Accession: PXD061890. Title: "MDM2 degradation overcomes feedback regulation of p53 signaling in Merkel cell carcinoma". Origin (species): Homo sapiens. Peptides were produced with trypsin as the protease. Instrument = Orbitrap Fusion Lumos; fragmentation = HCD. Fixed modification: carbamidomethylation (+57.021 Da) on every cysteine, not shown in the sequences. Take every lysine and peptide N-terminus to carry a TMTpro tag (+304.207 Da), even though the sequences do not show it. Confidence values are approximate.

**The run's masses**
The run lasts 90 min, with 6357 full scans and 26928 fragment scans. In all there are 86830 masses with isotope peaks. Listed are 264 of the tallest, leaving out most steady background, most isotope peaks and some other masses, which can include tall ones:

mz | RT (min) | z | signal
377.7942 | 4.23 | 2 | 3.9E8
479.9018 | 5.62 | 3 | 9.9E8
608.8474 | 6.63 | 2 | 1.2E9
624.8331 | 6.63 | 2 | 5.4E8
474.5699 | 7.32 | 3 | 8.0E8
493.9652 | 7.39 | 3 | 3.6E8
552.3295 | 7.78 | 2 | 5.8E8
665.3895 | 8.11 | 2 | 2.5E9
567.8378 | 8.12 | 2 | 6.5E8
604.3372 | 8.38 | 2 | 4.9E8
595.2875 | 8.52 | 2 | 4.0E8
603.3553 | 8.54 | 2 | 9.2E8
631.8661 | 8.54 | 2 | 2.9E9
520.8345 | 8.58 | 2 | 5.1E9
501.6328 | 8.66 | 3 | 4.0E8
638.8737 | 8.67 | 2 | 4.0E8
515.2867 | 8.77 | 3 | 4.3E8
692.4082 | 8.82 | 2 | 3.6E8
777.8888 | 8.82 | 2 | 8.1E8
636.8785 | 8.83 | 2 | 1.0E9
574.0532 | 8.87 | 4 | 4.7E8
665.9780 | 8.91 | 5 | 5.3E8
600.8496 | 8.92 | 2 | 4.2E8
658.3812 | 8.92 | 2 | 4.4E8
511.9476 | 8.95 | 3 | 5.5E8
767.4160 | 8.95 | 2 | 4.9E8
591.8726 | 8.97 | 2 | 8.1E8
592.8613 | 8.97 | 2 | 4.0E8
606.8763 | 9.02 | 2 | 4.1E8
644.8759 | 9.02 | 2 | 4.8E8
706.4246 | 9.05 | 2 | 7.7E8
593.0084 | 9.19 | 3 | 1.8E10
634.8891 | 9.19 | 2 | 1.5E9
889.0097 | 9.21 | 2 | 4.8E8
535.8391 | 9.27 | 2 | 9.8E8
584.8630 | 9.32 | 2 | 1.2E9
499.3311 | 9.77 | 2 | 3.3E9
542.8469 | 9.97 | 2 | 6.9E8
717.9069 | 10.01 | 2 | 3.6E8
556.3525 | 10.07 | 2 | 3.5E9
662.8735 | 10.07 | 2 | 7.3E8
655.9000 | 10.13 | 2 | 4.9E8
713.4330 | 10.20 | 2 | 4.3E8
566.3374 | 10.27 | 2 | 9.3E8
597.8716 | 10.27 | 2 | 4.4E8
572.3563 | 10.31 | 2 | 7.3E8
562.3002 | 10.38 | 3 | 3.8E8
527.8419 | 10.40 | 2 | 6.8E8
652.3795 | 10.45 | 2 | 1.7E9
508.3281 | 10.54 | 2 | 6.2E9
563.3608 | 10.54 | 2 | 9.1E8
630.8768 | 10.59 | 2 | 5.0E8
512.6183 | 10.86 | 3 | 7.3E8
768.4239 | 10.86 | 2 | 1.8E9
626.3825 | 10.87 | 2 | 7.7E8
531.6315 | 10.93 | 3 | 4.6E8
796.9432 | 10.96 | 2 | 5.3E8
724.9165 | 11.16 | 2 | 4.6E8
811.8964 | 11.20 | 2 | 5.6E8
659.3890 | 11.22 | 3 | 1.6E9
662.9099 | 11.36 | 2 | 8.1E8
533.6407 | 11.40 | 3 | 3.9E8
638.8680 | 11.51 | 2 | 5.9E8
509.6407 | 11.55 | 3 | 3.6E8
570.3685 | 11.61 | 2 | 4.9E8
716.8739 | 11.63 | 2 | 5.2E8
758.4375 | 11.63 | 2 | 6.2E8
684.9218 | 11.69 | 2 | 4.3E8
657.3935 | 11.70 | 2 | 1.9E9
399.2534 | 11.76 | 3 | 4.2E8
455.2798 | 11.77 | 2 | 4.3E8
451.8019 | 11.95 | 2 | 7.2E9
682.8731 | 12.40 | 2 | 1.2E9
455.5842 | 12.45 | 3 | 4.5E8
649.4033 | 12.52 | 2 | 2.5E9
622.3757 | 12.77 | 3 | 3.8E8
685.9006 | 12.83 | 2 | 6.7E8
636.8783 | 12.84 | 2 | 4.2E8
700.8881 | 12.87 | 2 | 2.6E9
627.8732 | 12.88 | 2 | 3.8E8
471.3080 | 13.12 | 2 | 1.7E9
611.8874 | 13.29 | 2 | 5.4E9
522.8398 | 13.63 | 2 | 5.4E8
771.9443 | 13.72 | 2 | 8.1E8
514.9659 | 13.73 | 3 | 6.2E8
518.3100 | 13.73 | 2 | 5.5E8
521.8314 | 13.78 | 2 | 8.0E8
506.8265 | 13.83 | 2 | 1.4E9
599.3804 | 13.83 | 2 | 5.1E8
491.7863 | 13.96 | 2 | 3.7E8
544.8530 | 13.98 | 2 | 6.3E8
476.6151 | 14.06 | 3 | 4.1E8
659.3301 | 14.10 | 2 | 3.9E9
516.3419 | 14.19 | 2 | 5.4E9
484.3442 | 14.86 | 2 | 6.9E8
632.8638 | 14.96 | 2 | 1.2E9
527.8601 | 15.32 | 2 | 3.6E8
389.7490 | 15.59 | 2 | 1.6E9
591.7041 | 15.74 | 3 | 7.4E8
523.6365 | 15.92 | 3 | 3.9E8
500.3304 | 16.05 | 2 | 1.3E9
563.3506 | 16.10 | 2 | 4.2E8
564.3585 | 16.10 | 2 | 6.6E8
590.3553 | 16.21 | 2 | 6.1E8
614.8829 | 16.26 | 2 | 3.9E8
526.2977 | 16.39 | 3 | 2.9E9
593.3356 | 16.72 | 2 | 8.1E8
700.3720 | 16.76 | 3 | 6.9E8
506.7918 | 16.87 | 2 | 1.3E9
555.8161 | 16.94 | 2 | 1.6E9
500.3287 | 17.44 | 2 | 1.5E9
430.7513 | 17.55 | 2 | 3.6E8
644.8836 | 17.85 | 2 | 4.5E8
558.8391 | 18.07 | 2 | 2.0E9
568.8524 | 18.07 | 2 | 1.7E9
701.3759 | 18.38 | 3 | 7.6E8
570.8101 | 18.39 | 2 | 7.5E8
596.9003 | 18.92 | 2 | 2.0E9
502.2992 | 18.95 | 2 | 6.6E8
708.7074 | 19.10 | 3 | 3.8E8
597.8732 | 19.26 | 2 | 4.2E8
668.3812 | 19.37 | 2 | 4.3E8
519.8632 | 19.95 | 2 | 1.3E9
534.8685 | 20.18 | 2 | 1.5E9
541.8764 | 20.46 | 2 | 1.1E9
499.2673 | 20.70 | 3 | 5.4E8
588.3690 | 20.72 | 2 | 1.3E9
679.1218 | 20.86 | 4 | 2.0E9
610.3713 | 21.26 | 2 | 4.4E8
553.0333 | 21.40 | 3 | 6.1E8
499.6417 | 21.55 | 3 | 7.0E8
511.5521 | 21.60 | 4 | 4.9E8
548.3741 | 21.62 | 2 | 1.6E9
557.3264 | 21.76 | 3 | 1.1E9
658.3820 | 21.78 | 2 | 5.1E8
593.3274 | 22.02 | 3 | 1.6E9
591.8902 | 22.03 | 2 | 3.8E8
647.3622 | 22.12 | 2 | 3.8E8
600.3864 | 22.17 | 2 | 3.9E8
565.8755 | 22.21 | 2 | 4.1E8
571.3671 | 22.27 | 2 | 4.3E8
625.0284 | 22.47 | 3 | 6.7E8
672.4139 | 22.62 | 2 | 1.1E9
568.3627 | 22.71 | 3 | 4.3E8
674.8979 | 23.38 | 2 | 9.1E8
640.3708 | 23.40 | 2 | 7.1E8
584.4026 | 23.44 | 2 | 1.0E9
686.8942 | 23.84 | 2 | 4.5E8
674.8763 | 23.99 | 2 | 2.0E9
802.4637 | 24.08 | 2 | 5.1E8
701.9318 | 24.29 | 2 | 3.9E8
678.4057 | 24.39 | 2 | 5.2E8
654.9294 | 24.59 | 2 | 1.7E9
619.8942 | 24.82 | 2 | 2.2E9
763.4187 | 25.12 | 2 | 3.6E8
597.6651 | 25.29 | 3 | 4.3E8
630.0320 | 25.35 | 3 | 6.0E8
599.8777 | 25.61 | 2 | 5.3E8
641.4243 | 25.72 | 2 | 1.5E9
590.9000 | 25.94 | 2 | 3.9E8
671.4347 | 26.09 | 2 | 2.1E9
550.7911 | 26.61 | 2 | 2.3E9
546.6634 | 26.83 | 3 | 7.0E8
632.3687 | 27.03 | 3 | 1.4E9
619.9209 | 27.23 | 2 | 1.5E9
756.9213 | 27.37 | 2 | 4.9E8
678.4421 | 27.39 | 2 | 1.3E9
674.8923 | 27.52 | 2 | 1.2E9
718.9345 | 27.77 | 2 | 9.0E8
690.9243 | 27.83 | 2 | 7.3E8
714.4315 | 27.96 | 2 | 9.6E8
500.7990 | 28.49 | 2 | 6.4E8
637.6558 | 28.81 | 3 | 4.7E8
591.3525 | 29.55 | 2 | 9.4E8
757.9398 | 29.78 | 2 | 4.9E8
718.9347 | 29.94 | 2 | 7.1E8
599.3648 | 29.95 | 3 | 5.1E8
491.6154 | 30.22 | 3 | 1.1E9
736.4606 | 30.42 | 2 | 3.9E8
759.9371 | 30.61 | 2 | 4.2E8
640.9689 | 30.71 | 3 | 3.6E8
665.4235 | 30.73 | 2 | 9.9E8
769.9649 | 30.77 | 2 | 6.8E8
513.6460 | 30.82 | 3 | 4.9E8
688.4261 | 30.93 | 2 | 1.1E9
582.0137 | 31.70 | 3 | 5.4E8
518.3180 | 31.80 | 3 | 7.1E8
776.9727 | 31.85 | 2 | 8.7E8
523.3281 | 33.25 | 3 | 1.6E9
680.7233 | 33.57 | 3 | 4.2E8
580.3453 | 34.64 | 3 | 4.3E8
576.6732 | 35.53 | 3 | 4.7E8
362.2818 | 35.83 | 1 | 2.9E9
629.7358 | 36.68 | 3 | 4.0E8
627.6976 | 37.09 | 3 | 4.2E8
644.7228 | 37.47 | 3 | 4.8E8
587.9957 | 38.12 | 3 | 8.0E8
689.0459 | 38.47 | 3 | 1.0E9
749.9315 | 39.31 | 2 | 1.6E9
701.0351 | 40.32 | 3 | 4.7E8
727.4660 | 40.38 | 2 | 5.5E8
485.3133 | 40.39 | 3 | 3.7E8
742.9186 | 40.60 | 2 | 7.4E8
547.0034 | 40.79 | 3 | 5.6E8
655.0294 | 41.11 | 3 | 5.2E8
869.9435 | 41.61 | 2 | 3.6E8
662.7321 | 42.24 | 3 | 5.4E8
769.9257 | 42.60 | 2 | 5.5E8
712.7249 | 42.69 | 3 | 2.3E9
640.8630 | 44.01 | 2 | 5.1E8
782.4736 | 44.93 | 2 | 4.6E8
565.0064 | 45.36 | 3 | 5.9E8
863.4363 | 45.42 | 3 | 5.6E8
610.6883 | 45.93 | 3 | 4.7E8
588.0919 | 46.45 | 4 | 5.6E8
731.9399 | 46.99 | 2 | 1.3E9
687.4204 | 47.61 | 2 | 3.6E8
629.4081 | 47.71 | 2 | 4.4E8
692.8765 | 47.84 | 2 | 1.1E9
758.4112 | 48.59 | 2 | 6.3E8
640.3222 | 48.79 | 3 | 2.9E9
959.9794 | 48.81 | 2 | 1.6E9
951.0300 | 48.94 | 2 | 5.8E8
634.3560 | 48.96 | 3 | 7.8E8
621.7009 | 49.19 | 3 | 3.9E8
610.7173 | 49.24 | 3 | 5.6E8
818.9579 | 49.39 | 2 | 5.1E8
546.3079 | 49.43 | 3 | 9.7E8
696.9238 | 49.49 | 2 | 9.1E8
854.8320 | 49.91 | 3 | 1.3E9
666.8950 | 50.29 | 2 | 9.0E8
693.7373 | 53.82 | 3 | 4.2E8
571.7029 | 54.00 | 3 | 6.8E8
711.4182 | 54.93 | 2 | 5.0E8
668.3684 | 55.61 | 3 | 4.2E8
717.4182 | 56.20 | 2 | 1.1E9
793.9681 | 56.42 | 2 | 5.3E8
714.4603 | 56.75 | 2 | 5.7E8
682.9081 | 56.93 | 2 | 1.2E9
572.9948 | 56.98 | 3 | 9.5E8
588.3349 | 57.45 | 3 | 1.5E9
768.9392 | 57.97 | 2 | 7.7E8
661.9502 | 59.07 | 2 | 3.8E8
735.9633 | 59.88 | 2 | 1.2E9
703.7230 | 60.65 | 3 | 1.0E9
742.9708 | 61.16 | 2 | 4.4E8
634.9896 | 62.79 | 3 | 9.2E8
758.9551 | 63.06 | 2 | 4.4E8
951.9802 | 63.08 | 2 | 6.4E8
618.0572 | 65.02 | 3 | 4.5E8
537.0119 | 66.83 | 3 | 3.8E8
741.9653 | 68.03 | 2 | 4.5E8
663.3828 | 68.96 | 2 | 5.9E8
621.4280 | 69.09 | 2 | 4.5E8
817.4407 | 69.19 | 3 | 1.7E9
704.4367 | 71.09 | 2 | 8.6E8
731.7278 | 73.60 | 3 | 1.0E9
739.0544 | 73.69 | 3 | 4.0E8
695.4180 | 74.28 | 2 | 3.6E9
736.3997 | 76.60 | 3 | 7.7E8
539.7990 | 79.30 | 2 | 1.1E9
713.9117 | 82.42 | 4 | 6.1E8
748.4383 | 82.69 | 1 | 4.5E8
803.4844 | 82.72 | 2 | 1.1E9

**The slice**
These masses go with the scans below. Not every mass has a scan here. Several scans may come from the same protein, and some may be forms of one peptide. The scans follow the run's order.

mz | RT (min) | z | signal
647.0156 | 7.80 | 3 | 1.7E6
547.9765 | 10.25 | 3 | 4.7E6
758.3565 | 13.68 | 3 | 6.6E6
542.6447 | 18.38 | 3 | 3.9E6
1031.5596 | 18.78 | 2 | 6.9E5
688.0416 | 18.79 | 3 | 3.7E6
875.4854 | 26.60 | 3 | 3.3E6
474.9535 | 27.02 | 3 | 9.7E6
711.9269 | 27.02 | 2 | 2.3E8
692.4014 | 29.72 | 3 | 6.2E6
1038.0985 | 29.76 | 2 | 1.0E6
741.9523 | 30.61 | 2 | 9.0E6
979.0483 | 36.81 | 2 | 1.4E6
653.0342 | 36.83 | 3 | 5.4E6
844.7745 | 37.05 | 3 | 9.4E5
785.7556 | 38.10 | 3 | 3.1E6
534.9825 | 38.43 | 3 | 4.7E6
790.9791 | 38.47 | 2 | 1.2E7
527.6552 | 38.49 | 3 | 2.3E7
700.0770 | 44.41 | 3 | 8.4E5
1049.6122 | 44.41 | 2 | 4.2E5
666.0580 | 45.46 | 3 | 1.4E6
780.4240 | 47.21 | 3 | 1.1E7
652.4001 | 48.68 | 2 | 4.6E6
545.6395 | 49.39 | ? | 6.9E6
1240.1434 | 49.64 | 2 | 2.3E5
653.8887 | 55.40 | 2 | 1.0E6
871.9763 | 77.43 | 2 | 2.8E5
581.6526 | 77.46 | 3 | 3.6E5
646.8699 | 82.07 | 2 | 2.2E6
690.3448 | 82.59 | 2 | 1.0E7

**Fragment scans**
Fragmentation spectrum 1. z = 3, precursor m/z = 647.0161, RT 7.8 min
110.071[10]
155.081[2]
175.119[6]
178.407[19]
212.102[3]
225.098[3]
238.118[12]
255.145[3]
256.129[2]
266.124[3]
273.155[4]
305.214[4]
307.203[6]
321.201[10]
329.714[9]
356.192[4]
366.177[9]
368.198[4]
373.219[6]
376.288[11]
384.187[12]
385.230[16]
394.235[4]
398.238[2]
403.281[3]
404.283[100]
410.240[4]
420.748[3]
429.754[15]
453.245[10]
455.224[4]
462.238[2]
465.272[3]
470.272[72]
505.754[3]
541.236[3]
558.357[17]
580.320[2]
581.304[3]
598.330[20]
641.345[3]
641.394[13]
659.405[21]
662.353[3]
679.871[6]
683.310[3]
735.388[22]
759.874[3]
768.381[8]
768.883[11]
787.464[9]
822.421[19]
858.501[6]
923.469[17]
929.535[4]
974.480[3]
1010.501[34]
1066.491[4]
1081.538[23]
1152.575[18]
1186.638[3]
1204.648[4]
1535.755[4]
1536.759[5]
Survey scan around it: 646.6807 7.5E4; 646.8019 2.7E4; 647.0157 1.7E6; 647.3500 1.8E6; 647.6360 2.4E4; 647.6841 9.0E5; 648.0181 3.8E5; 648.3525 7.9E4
Sequence: VPGTQAASTSHQPPTR (0.99)
Peaks accounted for:
110.071 H immonium
155.081 internal PG
175.119 y1+
225.098 internal SH
238.118 internal PGT-H2O
256.129 internal PGT
266.124 internal HQ
305.214 cleaved tag
356.192 y3-NH3+
368.198 y6++
373.219 y3+
376.288 a1+
384.187 internal PGTQ
404.283 b1+
453.245 y4-NH3+
455.224 internal PGTQA
462.238 y8++
470.272 y4+
505.754 y9++
558.357 b3+
580.320 y5-H2O+
581.304 y5-NH3+
598.330 y5+
641.345 p-NH3+++
641.394 b4-H2O+
659.405 b4+
662.353 b11-H2O++
735.388 y6+
759.874 y15-NH3++
768.381 y15++
768.883 y15++ isotope
787.464 b5+
822.421 y7+
858.501 b6+
923.469 y8+
929.535 b7+
1010.501 y9+
1081.538 y10+
1152.575 y11+
1186.638 b10-H2O+
1204.648 b10+
1535.755 y15+
1536.759 y15+ isotope

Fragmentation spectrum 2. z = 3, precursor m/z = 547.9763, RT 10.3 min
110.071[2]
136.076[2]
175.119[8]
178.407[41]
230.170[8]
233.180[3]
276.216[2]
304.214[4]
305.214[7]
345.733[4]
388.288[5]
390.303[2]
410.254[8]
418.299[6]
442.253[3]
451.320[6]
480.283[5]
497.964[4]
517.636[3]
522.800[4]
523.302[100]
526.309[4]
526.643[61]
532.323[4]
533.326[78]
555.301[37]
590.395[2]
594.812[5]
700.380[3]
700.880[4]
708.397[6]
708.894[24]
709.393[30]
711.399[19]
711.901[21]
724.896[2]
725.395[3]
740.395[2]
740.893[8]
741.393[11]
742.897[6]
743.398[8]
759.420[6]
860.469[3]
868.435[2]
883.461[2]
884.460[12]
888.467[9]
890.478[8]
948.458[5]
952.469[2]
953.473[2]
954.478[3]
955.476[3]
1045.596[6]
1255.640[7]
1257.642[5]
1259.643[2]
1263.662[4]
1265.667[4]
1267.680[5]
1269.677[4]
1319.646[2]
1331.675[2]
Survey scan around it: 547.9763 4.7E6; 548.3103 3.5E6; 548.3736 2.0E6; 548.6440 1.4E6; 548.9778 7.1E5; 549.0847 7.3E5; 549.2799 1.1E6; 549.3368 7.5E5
Sequence: LDPEEM[+15.9949]KR (0.99)
Peaks accounted for:
175.119 y1+
304.214 y2++
305.214 cleaved tag
390.303 a1+
410.254 y4-CH4SO++
418.299 b1+
442.253 y4++
523.302 y6-CH4SO++
526.643 p-CH4SO+++
533.326 b2+
555.301 y6++
590.395 y2-NH3+
725.395 b7-H2O++
759.420 b4+
860.469 a5+
888.467 b5+
1045.596 y6-CH4SO+

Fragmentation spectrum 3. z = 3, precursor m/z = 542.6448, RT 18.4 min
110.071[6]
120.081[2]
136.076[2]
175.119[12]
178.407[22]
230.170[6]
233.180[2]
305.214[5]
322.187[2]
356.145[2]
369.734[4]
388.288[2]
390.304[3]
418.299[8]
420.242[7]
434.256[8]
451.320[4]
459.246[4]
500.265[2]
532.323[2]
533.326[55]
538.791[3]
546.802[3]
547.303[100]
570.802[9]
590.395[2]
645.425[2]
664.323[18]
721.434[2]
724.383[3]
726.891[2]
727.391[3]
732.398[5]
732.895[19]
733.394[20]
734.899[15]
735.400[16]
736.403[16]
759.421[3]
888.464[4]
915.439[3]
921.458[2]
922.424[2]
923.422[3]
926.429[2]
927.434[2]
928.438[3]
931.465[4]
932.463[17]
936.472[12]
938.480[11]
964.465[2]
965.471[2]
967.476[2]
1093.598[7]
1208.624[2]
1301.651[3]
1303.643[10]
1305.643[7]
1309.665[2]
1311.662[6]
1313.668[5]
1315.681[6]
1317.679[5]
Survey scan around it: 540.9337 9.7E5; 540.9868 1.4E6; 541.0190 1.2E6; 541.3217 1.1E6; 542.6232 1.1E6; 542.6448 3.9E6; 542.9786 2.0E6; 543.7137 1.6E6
Relative to scan 2, this peptide measures about 15.99 Da lighter. The peaks in common include scan 2's b1+, b2+, b4+, b5+ and y1+. Moved by the same mass, divided by the ion's charge: scan 2's y4++ to 434.256, y6++ to 547.303.
Sequence: LDPEEMKR (0.98)
Peaks accounted for:
175.119 y1+
305.214 cleaved tag
356.145 internal PEE
369.734 y3++
390.304 a1+
418.299 b1+
434.256 y4++
533.326 b2+
538.791 y6-NH3++
547.303 y6++
590.395 y2-NH3+
721.434 y3-NH3+
759.421 b4+
888.464 b5+
1093.598 y6+
1208.624 y7+

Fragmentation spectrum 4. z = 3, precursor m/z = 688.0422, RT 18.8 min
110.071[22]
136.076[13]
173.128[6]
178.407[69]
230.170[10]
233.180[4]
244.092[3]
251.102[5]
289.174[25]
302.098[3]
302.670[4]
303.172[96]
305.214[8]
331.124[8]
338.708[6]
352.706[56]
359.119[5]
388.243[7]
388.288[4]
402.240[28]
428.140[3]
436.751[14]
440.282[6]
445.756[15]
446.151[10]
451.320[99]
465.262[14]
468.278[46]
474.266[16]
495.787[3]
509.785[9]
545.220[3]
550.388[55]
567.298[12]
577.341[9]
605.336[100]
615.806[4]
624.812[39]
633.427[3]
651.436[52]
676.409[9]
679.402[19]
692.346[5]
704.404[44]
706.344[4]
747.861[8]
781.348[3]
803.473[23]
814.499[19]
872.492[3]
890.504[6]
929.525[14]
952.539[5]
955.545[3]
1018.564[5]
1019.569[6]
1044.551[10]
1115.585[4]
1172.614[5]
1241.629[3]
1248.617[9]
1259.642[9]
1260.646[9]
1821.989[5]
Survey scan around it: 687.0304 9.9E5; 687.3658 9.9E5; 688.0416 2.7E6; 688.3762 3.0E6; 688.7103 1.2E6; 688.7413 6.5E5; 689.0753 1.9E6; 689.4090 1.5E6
Sequence: YHVVSGADDYTVK (0.99)
Peaks accounted for:
110.071 H immonium
136.076 Y immonium
244.092 internal GAD
302.098 internal ADD
303.172 b2++
305.214 cleaved tag
331.124 internal SGAD
352.706 b3++
359.119 internal GADD
402.240 b4++
436.751 b5-H2O++
440.282 a1+
445.756 b5++
451.320 y1+
465.262 y5++
468.278 b1+
474.266 b6++
509.785 b7++
550.388 y2+
567.298 b8++
577.341 a2+
605.336 b2+
615.806 b9-H2O++
624.812 b9++
633.427 y3-H2O+
651.436 y3+
676.409 a3+
704.404 b3+
706.344 b10++
747.861 b11-H2O++
803.473 b4+
814.499 y4+
872.492 b5-H2O+
890.504 b5+
929.525 y5+
1018.564 b7+
1019.569 b7+ isotope
1044.551 y6+
1115.585 y7+
1172.614 y8+
1241.629 y9-H2O+
1248.617 b9+
1259.642 y9+
1260.646 y9+ isotope

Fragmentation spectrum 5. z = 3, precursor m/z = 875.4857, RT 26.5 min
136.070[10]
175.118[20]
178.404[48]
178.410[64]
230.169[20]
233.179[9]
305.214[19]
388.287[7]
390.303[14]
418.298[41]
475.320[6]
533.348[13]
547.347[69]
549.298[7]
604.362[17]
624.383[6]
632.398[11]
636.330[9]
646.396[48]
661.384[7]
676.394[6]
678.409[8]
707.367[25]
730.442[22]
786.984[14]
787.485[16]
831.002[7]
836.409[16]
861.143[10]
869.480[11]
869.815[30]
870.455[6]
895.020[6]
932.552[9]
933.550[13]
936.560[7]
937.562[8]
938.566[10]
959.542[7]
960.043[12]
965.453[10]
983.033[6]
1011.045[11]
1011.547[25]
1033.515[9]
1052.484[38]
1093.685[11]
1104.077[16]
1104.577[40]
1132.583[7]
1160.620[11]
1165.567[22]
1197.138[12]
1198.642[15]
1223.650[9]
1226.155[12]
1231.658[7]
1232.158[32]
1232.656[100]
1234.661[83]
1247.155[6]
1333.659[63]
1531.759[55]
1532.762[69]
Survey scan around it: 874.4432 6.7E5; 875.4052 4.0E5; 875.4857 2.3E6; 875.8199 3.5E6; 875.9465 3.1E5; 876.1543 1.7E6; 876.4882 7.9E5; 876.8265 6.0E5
Sequence: IGEGKPTPALSEEASSSSIR (0.99)
Peaks accounted for:
175.118 y1+
305.214 cleaved tag
390.303 a1+
418.298 b1+
475.320 b2+
547.347 b5++
549.298 y5+
604.362 b3+
636.330 y6+
646.396 b7++
661.384 b4+
676.394 internal GEGK
707.367 y7+
730.442 b9++
786.984 b10++
787.485 b10++ isotope
836.409 y8+
869.480 p-H2O+++
869.815 p-NH3+++
895.020 b12++
959.542 b13++
960.043 b13++ isotope
965.453 y9+
1011.045 y17++
1011.547 y17++ isotope
1052.484 y10+
1093.685 b5+
1104.077 y19++
1104.577 y19++ isotope
1160.620 b18-NH3++
1165.567 y11+
1333.659 y13+
1531.759 y15+
1532.762 y15+ isotope

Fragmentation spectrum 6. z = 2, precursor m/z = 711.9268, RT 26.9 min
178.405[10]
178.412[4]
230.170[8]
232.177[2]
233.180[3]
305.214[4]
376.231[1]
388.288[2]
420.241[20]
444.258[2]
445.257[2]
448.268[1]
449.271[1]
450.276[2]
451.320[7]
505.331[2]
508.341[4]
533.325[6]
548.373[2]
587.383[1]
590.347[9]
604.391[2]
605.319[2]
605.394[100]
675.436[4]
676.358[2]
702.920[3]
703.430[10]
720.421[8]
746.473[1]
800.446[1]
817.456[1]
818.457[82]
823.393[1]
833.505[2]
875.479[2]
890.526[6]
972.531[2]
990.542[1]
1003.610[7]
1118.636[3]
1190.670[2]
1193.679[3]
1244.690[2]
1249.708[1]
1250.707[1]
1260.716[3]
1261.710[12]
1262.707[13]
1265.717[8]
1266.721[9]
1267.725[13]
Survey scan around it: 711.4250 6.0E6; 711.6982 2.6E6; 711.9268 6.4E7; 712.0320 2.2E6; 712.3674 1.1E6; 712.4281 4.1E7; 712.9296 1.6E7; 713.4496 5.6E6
Sequence: DLGLDPGK (0.99)
Peaks accounted for:
305.214 cleaved tag
420.241 b1+
451.320 y1+
505.331 a2+
508.341 y2+
533.325 b2+
587.383 y3-H2O+
590.347 b3+
605.394 y3+
675.436 a4+
702.920 p-H2O++
703.430 b4+
720.421 y4+
800.446 b5-H2O+
818.457 b5+
833.505 y5+
890.526 y6+
972.531 b7+
1003.610 y7+

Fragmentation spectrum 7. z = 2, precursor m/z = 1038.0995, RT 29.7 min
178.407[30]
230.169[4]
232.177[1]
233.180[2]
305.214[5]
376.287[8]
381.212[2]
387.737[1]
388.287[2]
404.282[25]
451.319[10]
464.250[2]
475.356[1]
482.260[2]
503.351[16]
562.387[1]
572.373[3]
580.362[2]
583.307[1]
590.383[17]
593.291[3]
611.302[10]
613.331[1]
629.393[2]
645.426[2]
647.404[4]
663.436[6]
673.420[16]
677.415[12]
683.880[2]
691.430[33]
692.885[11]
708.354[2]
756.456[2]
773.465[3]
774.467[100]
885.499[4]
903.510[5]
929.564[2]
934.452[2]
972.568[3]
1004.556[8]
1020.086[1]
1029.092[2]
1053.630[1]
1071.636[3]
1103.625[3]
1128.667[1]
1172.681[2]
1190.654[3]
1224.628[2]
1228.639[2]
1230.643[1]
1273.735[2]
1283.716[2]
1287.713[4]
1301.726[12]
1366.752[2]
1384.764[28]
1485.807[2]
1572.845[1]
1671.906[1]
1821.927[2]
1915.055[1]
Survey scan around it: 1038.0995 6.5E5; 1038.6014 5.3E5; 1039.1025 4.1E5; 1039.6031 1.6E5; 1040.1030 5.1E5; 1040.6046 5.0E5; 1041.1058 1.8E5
Sequence: VVSTPPSVTEPPEK (0.99)
Peaks accounted for:
305.214 cleaved tag
376.287 a1+
381.212 internal PPSV
404.282 b1+
451.319 y1+
475.356 a2+
482.260 internal PPSVT
503.351 b2+
562.387 a3+
572.373 b3-H2O+
580.362 y2+
590.383 b3+
611.302 internal PPSVTE
663.436 a4+
673.420 b4-H2O+
677.415 y3+
683.880 y10-H2O++
691.430 b4+
692.885 y10++
756.456 y4-H2O+
774.467 y4+
885.499 y5-H2O+
903.510 y5+
972.568 b7+
1004.556 y6+
1029.092 p-H2O++
1053.630 b8-H2O+
1071.636 b8+
1103.625 y7+
1172.681 b9+
1190.654 y8+
1273.735 a10+
1283.716 b10-H2O+
1287.713 y9+
1301.726 b10+
1366.752 y10-H2O+
1384.764 y10+
1485.807 y11+
1572.845 y12+
1671.906 y13+

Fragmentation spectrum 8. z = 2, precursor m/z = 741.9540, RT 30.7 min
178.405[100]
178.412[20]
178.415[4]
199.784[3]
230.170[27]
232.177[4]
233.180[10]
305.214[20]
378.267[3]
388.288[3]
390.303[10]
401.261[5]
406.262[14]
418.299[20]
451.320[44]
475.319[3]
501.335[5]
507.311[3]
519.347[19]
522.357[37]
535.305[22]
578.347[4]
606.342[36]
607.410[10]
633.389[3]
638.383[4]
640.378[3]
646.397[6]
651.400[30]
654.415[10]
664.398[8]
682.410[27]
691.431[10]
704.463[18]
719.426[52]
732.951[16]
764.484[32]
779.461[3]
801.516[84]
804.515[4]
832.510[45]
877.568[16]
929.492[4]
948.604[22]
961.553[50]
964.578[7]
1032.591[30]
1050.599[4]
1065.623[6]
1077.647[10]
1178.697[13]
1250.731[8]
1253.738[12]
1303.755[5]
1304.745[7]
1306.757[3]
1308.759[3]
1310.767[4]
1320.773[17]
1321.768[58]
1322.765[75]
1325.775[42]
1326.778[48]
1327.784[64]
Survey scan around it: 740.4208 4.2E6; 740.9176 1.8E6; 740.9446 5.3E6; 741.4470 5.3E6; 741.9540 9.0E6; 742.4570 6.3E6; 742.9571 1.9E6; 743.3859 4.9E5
Sequence: TEALLEAK (0.99)
Peaks accounted for:
305.214 cleaved tag
378.267 a1+
406.262 b1+
451.320 y1+
507.311 a2+
522.357 y2+
535.305 b2+
578.347 a3+
606.342 b3+
633.389 y3-H2O+
651.400 y3+
691.431 a4+
719.426 b4+
732.951 p-H2O++
764.484 y4+
804.515 a5+
832.510 b5+
877.568 y5+
948.604 y6+
961.553 b6+
1032.591 b7+
1077.647 y7+
Likely co-fragmented peptide: ITYPPGVK (2+), giving b2+ 519.347, y3+ 607.410, b3+ 682.410, y4+ 704.463, b4+ 779.461, y5+ 801.516, y6+ 964.578, y7+ 1065.623

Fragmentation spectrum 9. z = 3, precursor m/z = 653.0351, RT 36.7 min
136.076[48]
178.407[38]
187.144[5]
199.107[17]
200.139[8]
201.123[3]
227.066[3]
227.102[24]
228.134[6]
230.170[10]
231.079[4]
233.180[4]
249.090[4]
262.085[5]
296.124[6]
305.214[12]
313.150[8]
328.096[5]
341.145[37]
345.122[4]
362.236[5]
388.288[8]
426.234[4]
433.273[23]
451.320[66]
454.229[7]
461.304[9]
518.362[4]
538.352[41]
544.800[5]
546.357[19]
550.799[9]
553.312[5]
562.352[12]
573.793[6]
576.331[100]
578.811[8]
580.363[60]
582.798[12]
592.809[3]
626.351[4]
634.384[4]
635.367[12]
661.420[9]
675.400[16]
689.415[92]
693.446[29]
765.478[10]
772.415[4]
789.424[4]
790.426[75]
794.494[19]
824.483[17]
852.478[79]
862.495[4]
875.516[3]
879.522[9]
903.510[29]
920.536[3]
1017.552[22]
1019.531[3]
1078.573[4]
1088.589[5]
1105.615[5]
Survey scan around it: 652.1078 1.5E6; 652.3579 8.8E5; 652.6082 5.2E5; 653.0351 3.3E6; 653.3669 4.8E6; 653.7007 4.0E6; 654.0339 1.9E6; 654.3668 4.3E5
Sequence: GVDIYPENLNSK (0.99)
Peaks accounted for:
136.076 Y immonium
199.107 internal PE-CO
200.139 internal NL-CO
227.102 internal PE
228.134 internal NL
305.214 cleaved tag
341.145 internal PEN
362.236 b1+
451.320 y1+
454.229 internal PENL
461.304 b2+
538.352 y2+
544.800 y7-NH3++
553.312 y7++
576.331 b3+
634.384 y3-H2O+
635.367 y3-NH3+
661.420 a4+
689.415 b4+
765.478 y4+
789.424 y11-H2O++
824.483 a5+
852.478 b5+
862.495 y5-NH3+
879.522 y5+
1078.573 b7+
1088.589 y7-NH3+
1105.615 y7+
Likely co-fragmented peptide: QIEDLNM[+15.9949]TLEK (3+), giving b2+ 546.357, y2+ 580.363, b3+ 675.400, y3+ 693.446, b4+ 790.426, y4+ 794.494, b5+ 903.510, b6+ 1017.552

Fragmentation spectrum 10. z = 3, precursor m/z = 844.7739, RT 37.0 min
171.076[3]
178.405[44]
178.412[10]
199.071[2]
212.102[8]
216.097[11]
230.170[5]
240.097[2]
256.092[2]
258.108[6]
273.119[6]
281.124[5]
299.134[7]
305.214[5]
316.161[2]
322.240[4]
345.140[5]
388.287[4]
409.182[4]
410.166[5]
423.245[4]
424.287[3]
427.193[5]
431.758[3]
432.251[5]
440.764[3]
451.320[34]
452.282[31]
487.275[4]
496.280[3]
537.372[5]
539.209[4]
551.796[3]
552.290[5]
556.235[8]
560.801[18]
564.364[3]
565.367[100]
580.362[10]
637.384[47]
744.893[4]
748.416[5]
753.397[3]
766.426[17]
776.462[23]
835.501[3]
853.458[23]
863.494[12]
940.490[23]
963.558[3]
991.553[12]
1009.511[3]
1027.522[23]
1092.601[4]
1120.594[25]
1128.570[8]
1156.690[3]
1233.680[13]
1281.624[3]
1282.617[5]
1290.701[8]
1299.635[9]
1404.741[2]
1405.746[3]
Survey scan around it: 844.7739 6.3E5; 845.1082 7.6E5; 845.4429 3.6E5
Sequence: FLPNSQELGNTSSSEGEK (0.99)
Peaks accounted for:
212.102 internal PN
216.097 internal SQ
240.097 internal QE-H2O
258.108 internal QE
273.119 internal GNT
281.124 internal PNS-H2O
299.134 internal PNS
305.214 cleaved tag
345.140 internal SQE
424.287 a1+
427.193 internal PNSQ
451.320 y1+
452.282 b1+
537.372 a2+
556.235 internal PNSQE
565.367 b2+
580.362 y2+
637.384 y3+
748.416 y4-H2O+
766.426 y4+
776.462 b4+
835.501 a5+
853.458 y5+
863.494 b5+
940.490 y6+
963.558 a6+
991.553 b6+
1009.511 y7-H2O+
1027.522 y7+
1092.601 a7+
1120.594 b7+
1128.570 y8+
1233.680 b8+
1281.624 y10-H2O+
1282.617 y10-NH3+
1290.701 b9+
1299.635 y10+
1404.741 b10+
1405.746 b10+ isotope

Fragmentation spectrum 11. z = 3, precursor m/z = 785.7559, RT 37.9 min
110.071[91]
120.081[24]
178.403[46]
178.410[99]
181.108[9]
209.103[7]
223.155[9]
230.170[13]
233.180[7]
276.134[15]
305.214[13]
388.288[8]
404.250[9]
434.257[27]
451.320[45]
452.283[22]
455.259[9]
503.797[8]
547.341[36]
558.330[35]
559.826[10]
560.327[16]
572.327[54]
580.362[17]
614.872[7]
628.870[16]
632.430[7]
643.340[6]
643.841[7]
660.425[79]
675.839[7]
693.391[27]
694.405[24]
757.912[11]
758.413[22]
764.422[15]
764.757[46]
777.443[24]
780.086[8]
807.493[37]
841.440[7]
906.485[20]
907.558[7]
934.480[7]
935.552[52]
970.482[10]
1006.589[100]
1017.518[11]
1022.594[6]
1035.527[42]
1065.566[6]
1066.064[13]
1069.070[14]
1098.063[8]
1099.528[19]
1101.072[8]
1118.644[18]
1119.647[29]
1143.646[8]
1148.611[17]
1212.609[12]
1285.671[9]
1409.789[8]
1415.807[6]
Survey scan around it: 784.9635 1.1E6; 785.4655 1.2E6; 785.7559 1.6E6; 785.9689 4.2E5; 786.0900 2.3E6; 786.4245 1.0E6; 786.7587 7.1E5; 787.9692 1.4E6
Sequence: EIIFQAHIEEM[+15.9949]NEK (0.99)
Peaks accounted for:
110.071 H immonium
120.081 F immonium
181.108 internal AH-CO
209.103 internal AH
276.134 internal FQ
305.214 cleaved tag
434.257 b1+
451.320 y1+
547.341 b2+
572.327 b7++
580.362 y2+
628.870 b8++
632.430 a3+
660.425 b3+
693.391 b9++
694.405 y3+
757.912 b10++
764.422 p-CH4SO+++
777.443 y4-CH4SO+
780.086 p-NH3+++
807.493 b4+
841.440 y4+
906.485 y5-CH4SO+
907.558 a5+
935.552 b5+
970.482 y5+
1006.589 b6+
1035.527 y6-CH4SO+
1099.528 y6+
1143.646 b7+
1148.611 y7-CH4SO+
1212.609 y7+
1285.671 y8-CH4SO+

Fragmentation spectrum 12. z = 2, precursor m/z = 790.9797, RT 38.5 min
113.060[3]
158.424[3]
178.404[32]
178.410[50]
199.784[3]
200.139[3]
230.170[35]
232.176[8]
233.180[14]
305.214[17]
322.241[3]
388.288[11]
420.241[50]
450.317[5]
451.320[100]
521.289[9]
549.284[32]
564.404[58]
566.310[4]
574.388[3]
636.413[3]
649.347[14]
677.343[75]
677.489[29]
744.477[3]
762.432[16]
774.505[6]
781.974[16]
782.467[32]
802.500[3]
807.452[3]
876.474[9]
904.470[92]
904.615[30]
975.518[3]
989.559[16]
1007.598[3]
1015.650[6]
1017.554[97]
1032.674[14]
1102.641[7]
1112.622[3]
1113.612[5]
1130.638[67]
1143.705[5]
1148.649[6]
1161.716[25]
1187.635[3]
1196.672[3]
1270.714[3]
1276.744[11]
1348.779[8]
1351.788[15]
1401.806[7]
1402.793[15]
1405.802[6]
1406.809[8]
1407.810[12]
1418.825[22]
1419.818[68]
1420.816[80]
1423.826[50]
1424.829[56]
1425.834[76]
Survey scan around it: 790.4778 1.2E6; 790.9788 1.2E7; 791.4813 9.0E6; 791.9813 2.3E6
Sequence: DEQINLLK (0.99)
Peaks accounted for:
305.214 cleaved tag
420.241 b1+
451.320 y1+
521.289 a2+
549.284 b2+
564.404 y2+
649.347 a3+
677.343 b3+
677.489 y3+
774.505 y4-NH3+
781.974 p-H2O++
782.467 p-NH3++
876.474 a5+
904.470 b5+
904.615 y5+
989.559 a6+
1015.650 y6-NH3+
1017.554 b6+
1032.674 y6+
1102.641 a7+
1112.622 b7-H2O+
1113.612 b7-NH3+
1130.638 b7+
1143.705 y7-H2O+
1161.716 y7+

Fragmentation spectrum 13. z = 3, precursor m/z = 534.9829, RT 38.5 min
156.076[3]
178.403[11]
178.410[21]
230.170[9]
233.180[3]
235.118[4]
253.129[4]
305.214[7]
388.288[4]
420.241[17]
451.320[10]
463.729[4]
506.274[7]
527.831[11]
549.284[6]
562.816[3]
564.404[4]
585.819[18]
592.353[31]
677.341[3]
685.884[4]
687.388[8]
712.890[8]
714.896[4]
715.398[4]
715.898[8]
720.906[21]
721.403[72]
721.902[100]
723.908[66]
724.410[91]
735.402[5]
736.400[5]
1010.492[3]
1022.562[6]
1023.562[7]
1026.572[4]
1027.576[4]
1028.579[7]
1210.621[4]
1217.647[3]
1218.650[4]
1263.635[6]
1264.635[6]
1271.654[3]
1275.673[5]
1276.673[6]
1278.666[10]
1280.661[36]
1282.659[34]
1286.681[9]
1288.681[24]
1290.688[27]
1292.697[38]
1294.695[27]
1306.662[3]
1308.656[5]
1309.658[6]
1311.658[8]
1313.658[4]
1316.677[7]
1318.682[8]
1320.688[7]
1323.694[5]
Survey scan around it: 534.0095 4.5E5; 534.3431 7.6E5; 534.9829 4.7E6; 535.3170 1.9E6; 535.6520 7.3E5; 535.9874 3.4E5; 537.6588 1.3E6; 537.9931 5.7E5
Sequence: unassigned

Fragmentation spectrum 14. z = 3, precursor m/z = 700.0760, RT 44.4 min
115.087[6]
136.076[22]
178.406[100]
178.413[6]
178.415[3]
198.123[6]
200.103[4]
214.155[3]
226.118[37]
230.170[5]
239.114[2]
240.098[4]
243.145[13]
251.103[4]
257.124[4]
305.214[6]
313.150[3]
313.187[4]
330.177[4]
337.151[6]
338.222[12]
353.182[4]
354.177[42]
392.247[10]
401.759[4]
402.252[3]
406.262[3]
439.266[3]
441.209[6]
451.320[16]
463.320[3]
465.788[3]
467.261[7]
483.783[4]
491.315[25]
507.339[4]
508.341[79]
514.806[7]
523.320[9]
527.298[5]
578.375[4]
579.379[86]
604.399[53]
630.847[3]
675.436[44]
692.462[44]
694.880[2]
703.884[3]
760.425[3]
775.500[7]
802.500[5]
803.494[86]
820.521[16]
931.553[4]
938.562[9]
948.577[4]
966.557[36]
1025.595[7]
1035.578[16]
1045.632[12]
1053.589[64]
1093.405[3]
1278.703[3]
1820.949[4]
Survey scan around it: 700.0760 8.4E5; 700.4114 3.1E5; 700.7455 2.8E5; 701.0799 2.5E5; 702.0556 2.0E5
Sequence: SVLAQYSPQQLAGK (0.99)
Peaks accounted for:
136.076 Y immonium
198.123 internal PQ-CO
200.103 internal AQ
226.118 internal PQ
251.103 internal YS
257.124 internal QQ
305.214 cleaved tag
313.150 internal SPQ
313.187 internal LAQ
338.222 y4-NH3++
354.177 internal PQQ
392.247 b1+
402.252 y5-NH3++
441.209 internal SPQQ
451.320 y1+
463.320 a2+
467.261 internal PQQL
491.315 b2+
508.341 y2+
514.806 y7-NH3++
523.320 y7++
579.379 y3+
604.399 b3+
675.436 b4+
692.462 y4+
703.884 y10-NH3++
775.500 a5+
803.494 b5+
820.521 y5+
931.553 y6-NH3+
938.562 a6+
948.577 y6+
966.557 b6+
1025.595 a7+
1035.578 b7-H2O+
1045.632 y7+
1053.589 b7+
1278.703 b9+

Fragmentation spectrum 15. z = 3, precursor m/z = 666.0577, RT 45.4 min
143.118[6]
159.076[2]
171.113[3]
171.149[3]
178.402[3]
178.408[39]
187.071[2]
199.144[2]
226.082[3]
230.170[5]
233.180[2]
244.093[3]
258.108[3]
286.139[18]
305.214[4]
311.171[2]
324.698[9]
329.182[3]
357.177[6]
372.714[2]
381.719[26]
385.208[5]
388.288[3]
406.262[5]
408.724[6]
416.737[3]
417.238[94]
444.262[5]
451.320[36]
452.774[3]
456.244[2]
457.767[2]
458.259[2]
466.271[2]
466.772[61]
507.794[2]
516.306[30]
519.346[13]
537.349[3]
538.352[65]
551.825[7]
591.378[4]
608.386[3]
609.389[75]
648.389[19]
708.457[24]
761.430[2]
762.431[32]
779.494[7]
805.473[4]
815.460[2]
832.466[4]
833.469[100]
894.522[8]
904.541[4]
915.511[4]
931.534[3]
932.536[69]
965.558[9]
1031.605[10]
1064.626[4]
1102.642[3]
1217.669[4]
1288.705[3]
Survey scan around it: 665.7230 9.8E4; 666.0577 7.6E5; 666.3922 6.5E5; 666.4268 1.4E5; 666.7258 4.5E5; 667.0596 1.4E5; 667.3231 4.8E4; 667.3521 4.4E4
Sequence: TLENAVVADAVASK (0.99)
Peaks accounted for:
143.118 internal AV-CO
159.076 internal AS
171.113 internal AV
171.149 internal VV-CO
187.071 internal AD
199.144 internal VV
226.082 internal EN-H2O
244.093 internal EN
258.108 internal ADA
286.139 internal VAD
305.214 cleaved tag
329.182 internal AVAS
357.177 internal LEN
385.208 internal VVAD
406.262 b1+
451.320 y1+
519.346 b2+
538.352 y2+
591.378 y3-H2O+
609.389 y3+
648.389 b3+
708.457 y4+
762.431 b4+
779.494 y5+
805.473 a5+
815.460 b5-H2O+
833.469 b5+
894.522 y6+
904.541 a6+
915.511 b6-NH3+
932.536 b6+
965.558 y7+
1031.605 b7+
1064.626 y8+
1102.642 b8+
1217.669 b9+
1288.705 b10+

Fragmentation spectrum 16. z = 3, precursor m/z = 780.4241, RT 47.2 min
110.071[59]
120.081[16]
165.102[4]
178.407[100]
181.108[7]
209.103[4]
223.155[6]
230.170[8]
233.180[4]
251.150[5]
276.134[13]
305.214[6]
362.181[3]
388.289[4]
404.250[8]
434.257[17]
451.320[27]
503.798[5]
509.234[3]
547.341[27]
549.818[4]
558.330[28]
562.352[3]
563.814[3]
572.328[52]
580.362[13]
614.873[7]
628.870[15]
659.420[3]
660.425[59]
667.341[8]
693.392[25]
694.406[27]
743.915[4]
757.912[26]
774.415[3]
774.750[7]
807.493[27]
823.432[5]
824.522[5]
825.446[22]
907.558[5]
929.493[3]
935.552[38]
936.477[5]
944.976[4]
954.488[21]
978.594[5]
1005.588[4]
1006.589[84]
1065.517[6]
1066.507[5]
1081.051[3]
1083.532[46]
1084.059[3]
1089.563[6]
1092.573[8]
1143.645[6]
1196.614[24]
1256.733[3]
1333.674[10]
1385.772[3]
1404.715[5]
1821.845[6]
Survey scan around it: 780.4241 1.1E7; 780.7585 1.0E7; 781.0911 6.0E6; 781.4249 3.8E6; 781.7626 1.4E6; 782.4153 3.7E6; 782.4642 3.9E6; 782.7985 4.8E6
Compared with scan 11, this peptide measures about 16.00 Da lighter. The peaks in common include that scan's b7+, b7++, b8++, b9++, b10++, y1+, y2+ and y3+. Shifted by that mass: scan 11's y4+ to 825.446, y5+ to 954.488, y6+ to 1083.532, y7+ to 1196.614.
Sequence: EIIFQAHIEEMNEK (0.99)
Peaks accounted for:
110.071 H immonium
120.081 F immonium
181.108 internal AH-CO
209.103 internal AH
223.155 internal HI-CO
251.150 internal HI
276.134 internal FQ
305.214 cleaved tag
434.257 b1+
451.320 y1+
509.234 internal HIEE
547.341 b2+
562.352 y2-H2O+
563.814 b7-NH3++
572.328 b7++
580.362 y2+
628.870 b8++
660.425 b3+
667.341 y8++
693.392 b9++
694.406 y3+
757.912 b10++
774.415 p-H2O+++
774.750 p-NH3+++
807.493 b4+
823.432 b11++
825.446 y4+
907.558 a5+
935.552 b5+
936.477 y5-H2O+
944.976 b13++
954.488 y5+
978.594 a6+
1006.589 b6+
1065.517 y6-H2O+
1066.507 y6-NH3+
1083.532 y6+
1143.645 b7+
1196.614 y7+
1256.733 b8+
1333.674 y8+
1385.772 b9+
1404.715 y9+

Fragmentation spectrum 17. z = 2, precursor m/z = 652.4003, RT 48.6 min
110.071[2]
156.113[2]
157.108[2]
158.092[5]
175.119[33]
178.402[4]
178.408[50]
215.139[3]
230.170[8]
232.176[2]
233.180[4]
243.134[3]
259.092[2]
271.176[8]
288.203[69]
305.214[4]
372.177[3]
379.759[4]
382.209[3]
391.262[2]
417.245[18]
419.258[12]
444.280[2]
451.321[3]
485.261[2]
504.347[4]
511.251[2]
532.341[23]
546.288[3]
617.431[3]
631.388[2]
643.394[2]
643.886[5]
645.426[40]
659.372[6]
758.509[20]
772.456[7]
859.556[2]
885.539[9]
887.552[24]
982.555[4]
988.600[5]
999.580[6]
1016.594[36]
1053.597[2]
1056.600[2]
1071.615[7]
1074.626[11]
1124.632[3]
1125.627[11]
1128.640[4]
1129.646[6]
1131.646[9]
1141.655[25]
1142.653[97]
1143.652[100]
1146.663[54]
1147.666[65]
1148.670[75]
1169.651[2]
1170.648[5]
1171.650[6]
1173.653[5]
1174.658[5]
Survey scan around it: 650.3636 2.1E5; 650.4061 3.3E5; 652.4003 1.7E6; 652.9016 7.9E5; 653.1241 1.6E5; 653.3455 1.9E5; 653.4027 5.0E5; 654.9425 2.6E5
Sequence: NLLLEEIR (0.99)
Peaks accounted for:
157.108 y1-H2O+
158.092 y1-NH3+
175.119 y1+
271.176 y2-NH3+
288.203 y2+
305.214 cleaved tag
372.177 internal LEE
391.262 a1+
417.245 y3+
419.258 b1+
485.261 internal LLEE
504.347 a2+
532.341 b2+
546.288 y4+
617.431 a3+
643.394 p-H2O++
643.886 p-NH3++
645.426 b3+
659.372 y5+
758.509 b4+
772.456 y6+
859.556 a5+
885.539 y7+
887.552 b5+
988.600 a6+
1016.594 b6+

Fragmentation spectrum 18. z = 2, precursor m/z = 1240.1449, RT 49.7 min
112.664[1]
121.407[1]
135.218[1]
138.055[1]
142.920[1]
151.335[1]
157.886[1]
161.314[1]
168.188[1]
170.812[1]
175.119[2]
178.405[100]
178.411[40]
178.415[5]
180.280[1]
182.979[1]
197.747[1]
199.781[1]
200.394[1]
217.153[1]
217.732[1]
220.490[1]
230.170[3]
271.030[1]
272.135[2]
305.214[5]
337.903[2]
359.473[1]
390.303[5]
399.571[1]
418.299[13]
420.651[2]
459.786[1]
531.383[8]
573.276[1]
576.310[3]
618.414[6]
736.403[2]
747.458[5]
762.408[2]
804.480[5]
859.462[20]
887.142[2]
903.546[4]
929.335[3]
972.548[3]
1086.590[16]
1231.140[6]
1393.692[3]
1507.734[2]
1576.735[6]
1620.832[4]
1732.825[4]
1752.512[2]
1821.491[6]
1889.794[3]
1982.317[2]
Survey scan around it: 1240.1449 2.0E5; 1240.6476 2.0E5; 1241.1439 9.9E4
Sequence: LLSEGVCTNDNIPSVSSINR (0.99)
Peaks accounted for:
175.119 y1+
272.135 y2-NH3+
305.214 cleaved tag
390.303 a1+
418.299 b1+
531.383 b2+
576.310 y5+
618.414 b3+
747.458 b4+
762.408 y7+
804.480 b5+
859.462 y8+
903.546 b6+
972.548 y9+
1086.590 y10+
1231.140 p-H2O++
1393.692 b10+
1507.734 b11+
1576.735 y14+
1620.832 b12+
1732.825 y16+

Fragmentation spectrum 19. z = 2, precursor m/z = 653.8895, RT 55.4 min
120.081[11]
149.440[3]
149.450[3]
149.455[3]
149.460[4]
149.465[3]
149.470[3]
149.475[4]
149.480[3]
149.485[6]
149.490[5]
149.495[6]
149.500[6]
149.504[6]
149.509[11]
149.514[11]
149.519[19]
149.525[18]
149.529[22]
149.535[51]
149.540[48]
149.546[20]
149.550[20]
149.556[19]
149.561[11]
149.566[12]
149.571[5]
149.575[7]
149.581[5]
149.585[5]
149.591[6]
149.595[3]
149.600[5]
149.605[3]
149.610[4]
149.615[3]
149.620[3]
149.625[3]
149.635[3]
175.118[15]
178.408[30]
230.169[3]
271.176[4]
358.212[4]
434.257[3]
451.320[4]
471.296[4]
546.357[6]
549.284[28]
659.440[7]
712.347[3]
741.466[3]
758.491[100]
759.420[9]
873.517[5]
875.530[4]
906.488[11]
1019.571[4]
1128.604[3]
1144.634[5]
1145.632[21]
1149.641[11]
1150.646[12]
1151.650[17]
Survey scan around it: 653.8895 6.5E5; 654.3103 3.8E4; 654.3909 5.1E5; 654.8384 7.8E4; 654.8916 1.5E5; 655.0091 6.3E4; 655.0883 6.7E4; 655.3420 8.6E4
Sequence: EDPLFIIR (0.99)
Peaks accounted for:
120.081 F immonium
175.118 y1+
271.176 y2-NH3+
358.212 internal PLF
434.257 b1+
471.296 internal PLFI
549.284 b2+
741.466 y6-NH3+
758.491 y6+
759.420 b4+
873.517 y7+
906.488 b5+
1019.571 b6+

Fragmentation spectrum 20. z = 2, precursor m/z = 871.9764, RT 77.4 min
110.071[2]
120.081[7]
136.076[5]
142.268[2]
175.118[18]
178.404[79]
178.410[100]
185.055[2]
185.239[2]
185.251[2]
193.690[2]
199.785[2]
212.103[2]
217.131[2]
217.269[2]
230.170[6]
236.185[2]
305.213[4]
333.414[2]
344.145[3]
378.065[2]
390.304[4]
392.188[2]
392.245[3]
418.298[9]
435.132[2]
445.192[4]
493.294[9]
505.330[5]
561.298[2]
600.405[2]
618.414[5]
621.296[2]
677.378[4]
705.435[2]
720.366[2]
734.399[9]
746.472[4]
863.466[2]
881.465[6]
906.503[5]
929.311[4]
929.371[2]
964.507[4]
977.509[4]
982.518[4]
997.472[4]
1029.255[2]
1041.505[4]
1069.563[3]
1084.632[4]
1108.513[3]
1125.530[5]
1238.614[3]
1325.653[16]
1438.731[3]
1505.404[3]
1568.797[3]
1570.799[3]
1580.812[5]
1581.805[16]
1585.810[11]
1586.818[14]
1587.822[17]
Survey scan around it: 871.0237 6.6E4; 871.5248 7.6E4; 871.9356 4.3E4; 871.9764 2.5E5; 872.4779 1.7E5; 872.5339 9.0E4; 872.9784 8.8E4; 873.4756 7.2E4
Sequence: LSIQCYLSALDR (0.99)
Peaks accounted for:
136.076 Y immonium
175.118 y1+
305.213 cleaved tag
390.304 a1+
418.298 b1+
505.330 b2+
561.298 y5+
600.405 b3-H2O+
618.414 b3+
746.472 b4+
863.466 p-NH3++
906.503 b5+
997.472 y8+
1069.563 b6+
1108.513 y9-NH3+
1125.530 y9+
1238.614 y10+
1325.653 y11+

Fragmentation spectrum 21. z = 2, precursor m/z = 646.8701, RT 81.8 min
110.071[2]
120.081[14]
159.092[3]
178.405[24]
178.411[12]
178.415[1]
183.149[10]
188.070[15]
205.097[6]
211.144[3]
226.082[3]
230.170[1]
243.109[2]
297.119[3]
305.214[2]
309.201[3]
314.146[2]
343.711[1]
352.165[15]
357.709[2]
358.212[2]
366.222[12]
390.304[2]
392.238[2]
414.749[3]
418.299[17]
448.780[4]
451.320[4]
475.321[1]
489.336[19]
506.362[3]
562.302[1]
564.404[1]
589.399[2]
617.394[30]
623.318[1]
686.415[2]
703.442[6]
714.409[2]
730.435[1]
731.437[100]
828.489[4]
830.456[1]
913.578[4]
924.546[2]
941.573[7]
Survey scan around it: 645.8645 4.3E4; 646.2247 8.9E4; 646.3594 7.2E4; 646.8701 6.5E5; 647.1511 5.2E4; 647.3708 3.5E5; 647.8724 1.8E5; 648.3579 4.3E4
Sequence: LAQNPLFW (0.99)
Peaks accounted for:
120.081 F immonium
159.092 W immonium
183.149 internal PL-CO
205.097 y1+
211.144 internal PL
243.109 internal QN
305.214 cleaved tag
314.146 internal AQN
352.165 y2+
358.212 internal PLF
390.304 a1+
418.299 b1+
489.336 b2+
562.302 y4+
589.399 a3+
617.394 b3+
703.442 a4+
714.409 b4-NH3+
731.437 b4+
828.489 b5+
913.578 a6+
924.546 b6-NH3+
941.573 b6+

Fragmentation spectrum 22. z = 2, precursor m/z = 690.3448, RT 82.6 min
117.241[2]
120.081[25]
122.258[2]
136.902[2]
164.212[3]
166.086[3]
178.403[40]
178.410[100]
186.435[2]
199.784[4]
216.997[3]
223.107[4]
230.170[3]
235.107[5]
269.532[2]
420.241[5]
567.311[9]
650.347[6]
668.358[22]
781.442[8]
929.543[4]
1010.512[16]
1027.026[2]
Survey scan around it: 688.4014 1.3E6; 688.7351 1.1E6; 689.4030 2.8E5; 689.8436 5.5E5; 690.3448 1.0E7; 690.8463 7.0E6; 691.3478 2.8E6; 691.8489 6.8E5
Sequence: DFTLNDFGF (0.99)
Peaks accounted for:
120.081 F immonium
166.086 y1+
223.107 y2+
420.241 b1+
567.311 b2+
650.347 b3-H2O+
668.358 b3+
781.442 b4+
1010.512 b6+

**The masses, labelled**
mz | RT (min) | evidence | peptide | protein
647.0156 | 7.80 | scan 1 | VPGTQAASTSHQPPTR | N4BP1
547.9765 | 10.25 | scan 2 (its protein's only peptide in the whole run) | LDPEEM[+15.9949]KR | TOMM5 (rests on one peptide)
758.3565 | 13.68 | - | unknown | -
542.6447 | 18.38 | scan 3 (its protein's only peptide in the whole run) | LDPEEMKR | TOMM5 (rests on one peptide)
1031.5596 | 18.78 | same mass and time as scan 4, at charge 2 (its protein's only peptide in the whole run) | YHVVSGADDYTVK | UTP15 (rests on one peptide)
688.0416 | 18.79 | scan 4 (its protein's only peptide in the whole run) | YHVVSGADDYTVK | UTP15 (rests on one peptide)
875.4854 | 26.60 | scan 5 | IGEGKPTPALSEEASSSSIR | IMMT
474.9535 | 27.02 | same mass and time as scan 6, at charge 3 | DLGLDPGK | MSH2
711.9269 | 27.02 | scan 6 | DLGLDPGK | MSH2
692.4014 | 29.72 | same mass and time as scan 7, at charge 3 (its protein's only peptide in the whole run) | VVSTPPSVTEPPEK | AKAP1 (rests on one peptide)
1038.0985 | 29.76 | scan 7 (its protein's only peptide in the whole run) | VVSTPPSVTEPPEK | AKAP1 (rests on one peptide)
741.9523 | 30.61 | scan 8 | TEALLEAK | GOLGA4
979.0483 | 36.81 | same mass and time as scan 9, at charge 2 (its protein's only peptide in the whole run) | GVDIYPENLNSK | SYT4 (rests on one peptide)
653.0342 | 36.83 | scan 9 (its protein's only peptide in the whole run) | GVDIYPENLNSK | SYT4 (rests on one peptide)
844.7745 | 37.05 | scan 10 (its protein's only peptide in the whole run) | FLPNSQELGNTSSSEGEK | TMEM131 (rests on one peptide)
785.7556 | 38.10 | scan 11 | EIIFQAHIEEM[+15.9949]NEK | GOLGA4
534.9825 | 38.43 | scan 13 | unknown | -
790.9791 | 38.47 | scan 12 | DEQINLLK | GOLGA4
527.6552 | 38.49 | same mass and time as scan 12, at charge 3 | DEQINLLK | GOLGA4
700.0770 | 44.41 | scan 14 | SVLAQYSPQQLAGK | HMGCS1
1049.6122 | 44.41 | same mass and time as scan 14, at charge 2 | SVLAQYSPQQLAGK | HMGCS1
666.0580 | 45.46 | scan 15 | TLENAVVADAVASK | DGKH
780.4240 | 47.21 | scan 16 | EIIFQAHIEEMNEK | GOLGA4
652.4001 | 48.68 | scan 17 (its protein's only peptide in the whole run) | NLLLEEIR | ATAD5 (rests on one peptide)
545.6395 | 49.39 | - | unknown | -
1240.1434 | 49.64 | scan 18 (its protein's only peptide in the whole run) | LLSEGVCTNDNIPSVSSINR | PAX6 (rests on one peptide)
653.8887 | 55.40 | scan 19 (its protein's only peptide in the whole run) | EDPLFIIR | CWC25 (rests on one peptide)
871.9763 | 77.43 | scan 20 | LSIQCYLSALDR | HMGCS1
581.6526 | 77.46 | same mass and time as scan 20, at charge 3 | LSIQCYLSALDR | HMGCS1
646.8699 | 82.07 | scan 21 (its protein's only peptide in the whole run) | LAQNPLFW | HIKESHI (rests on one peptide)
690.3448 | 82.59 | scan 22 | DFTLNDFGF | HMGCS1

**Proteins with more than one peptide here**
- Scans 8, 11, 12 and 16: 3 peptides of Golgin subfamily A member 4 (GOLGA4, Q13439). These scans cover residues 661-674, 1224-1231 and 1478-1485 of its 2230 residues.
- Scans 14, 20 and 22: 3 peptides of Hydroxymethylglutaryl-CoA synthase, cytoplasmic (HMGCS1, Q01581). These scans cover residues 220-231, 252-260 and 355-368 of its 520 residues.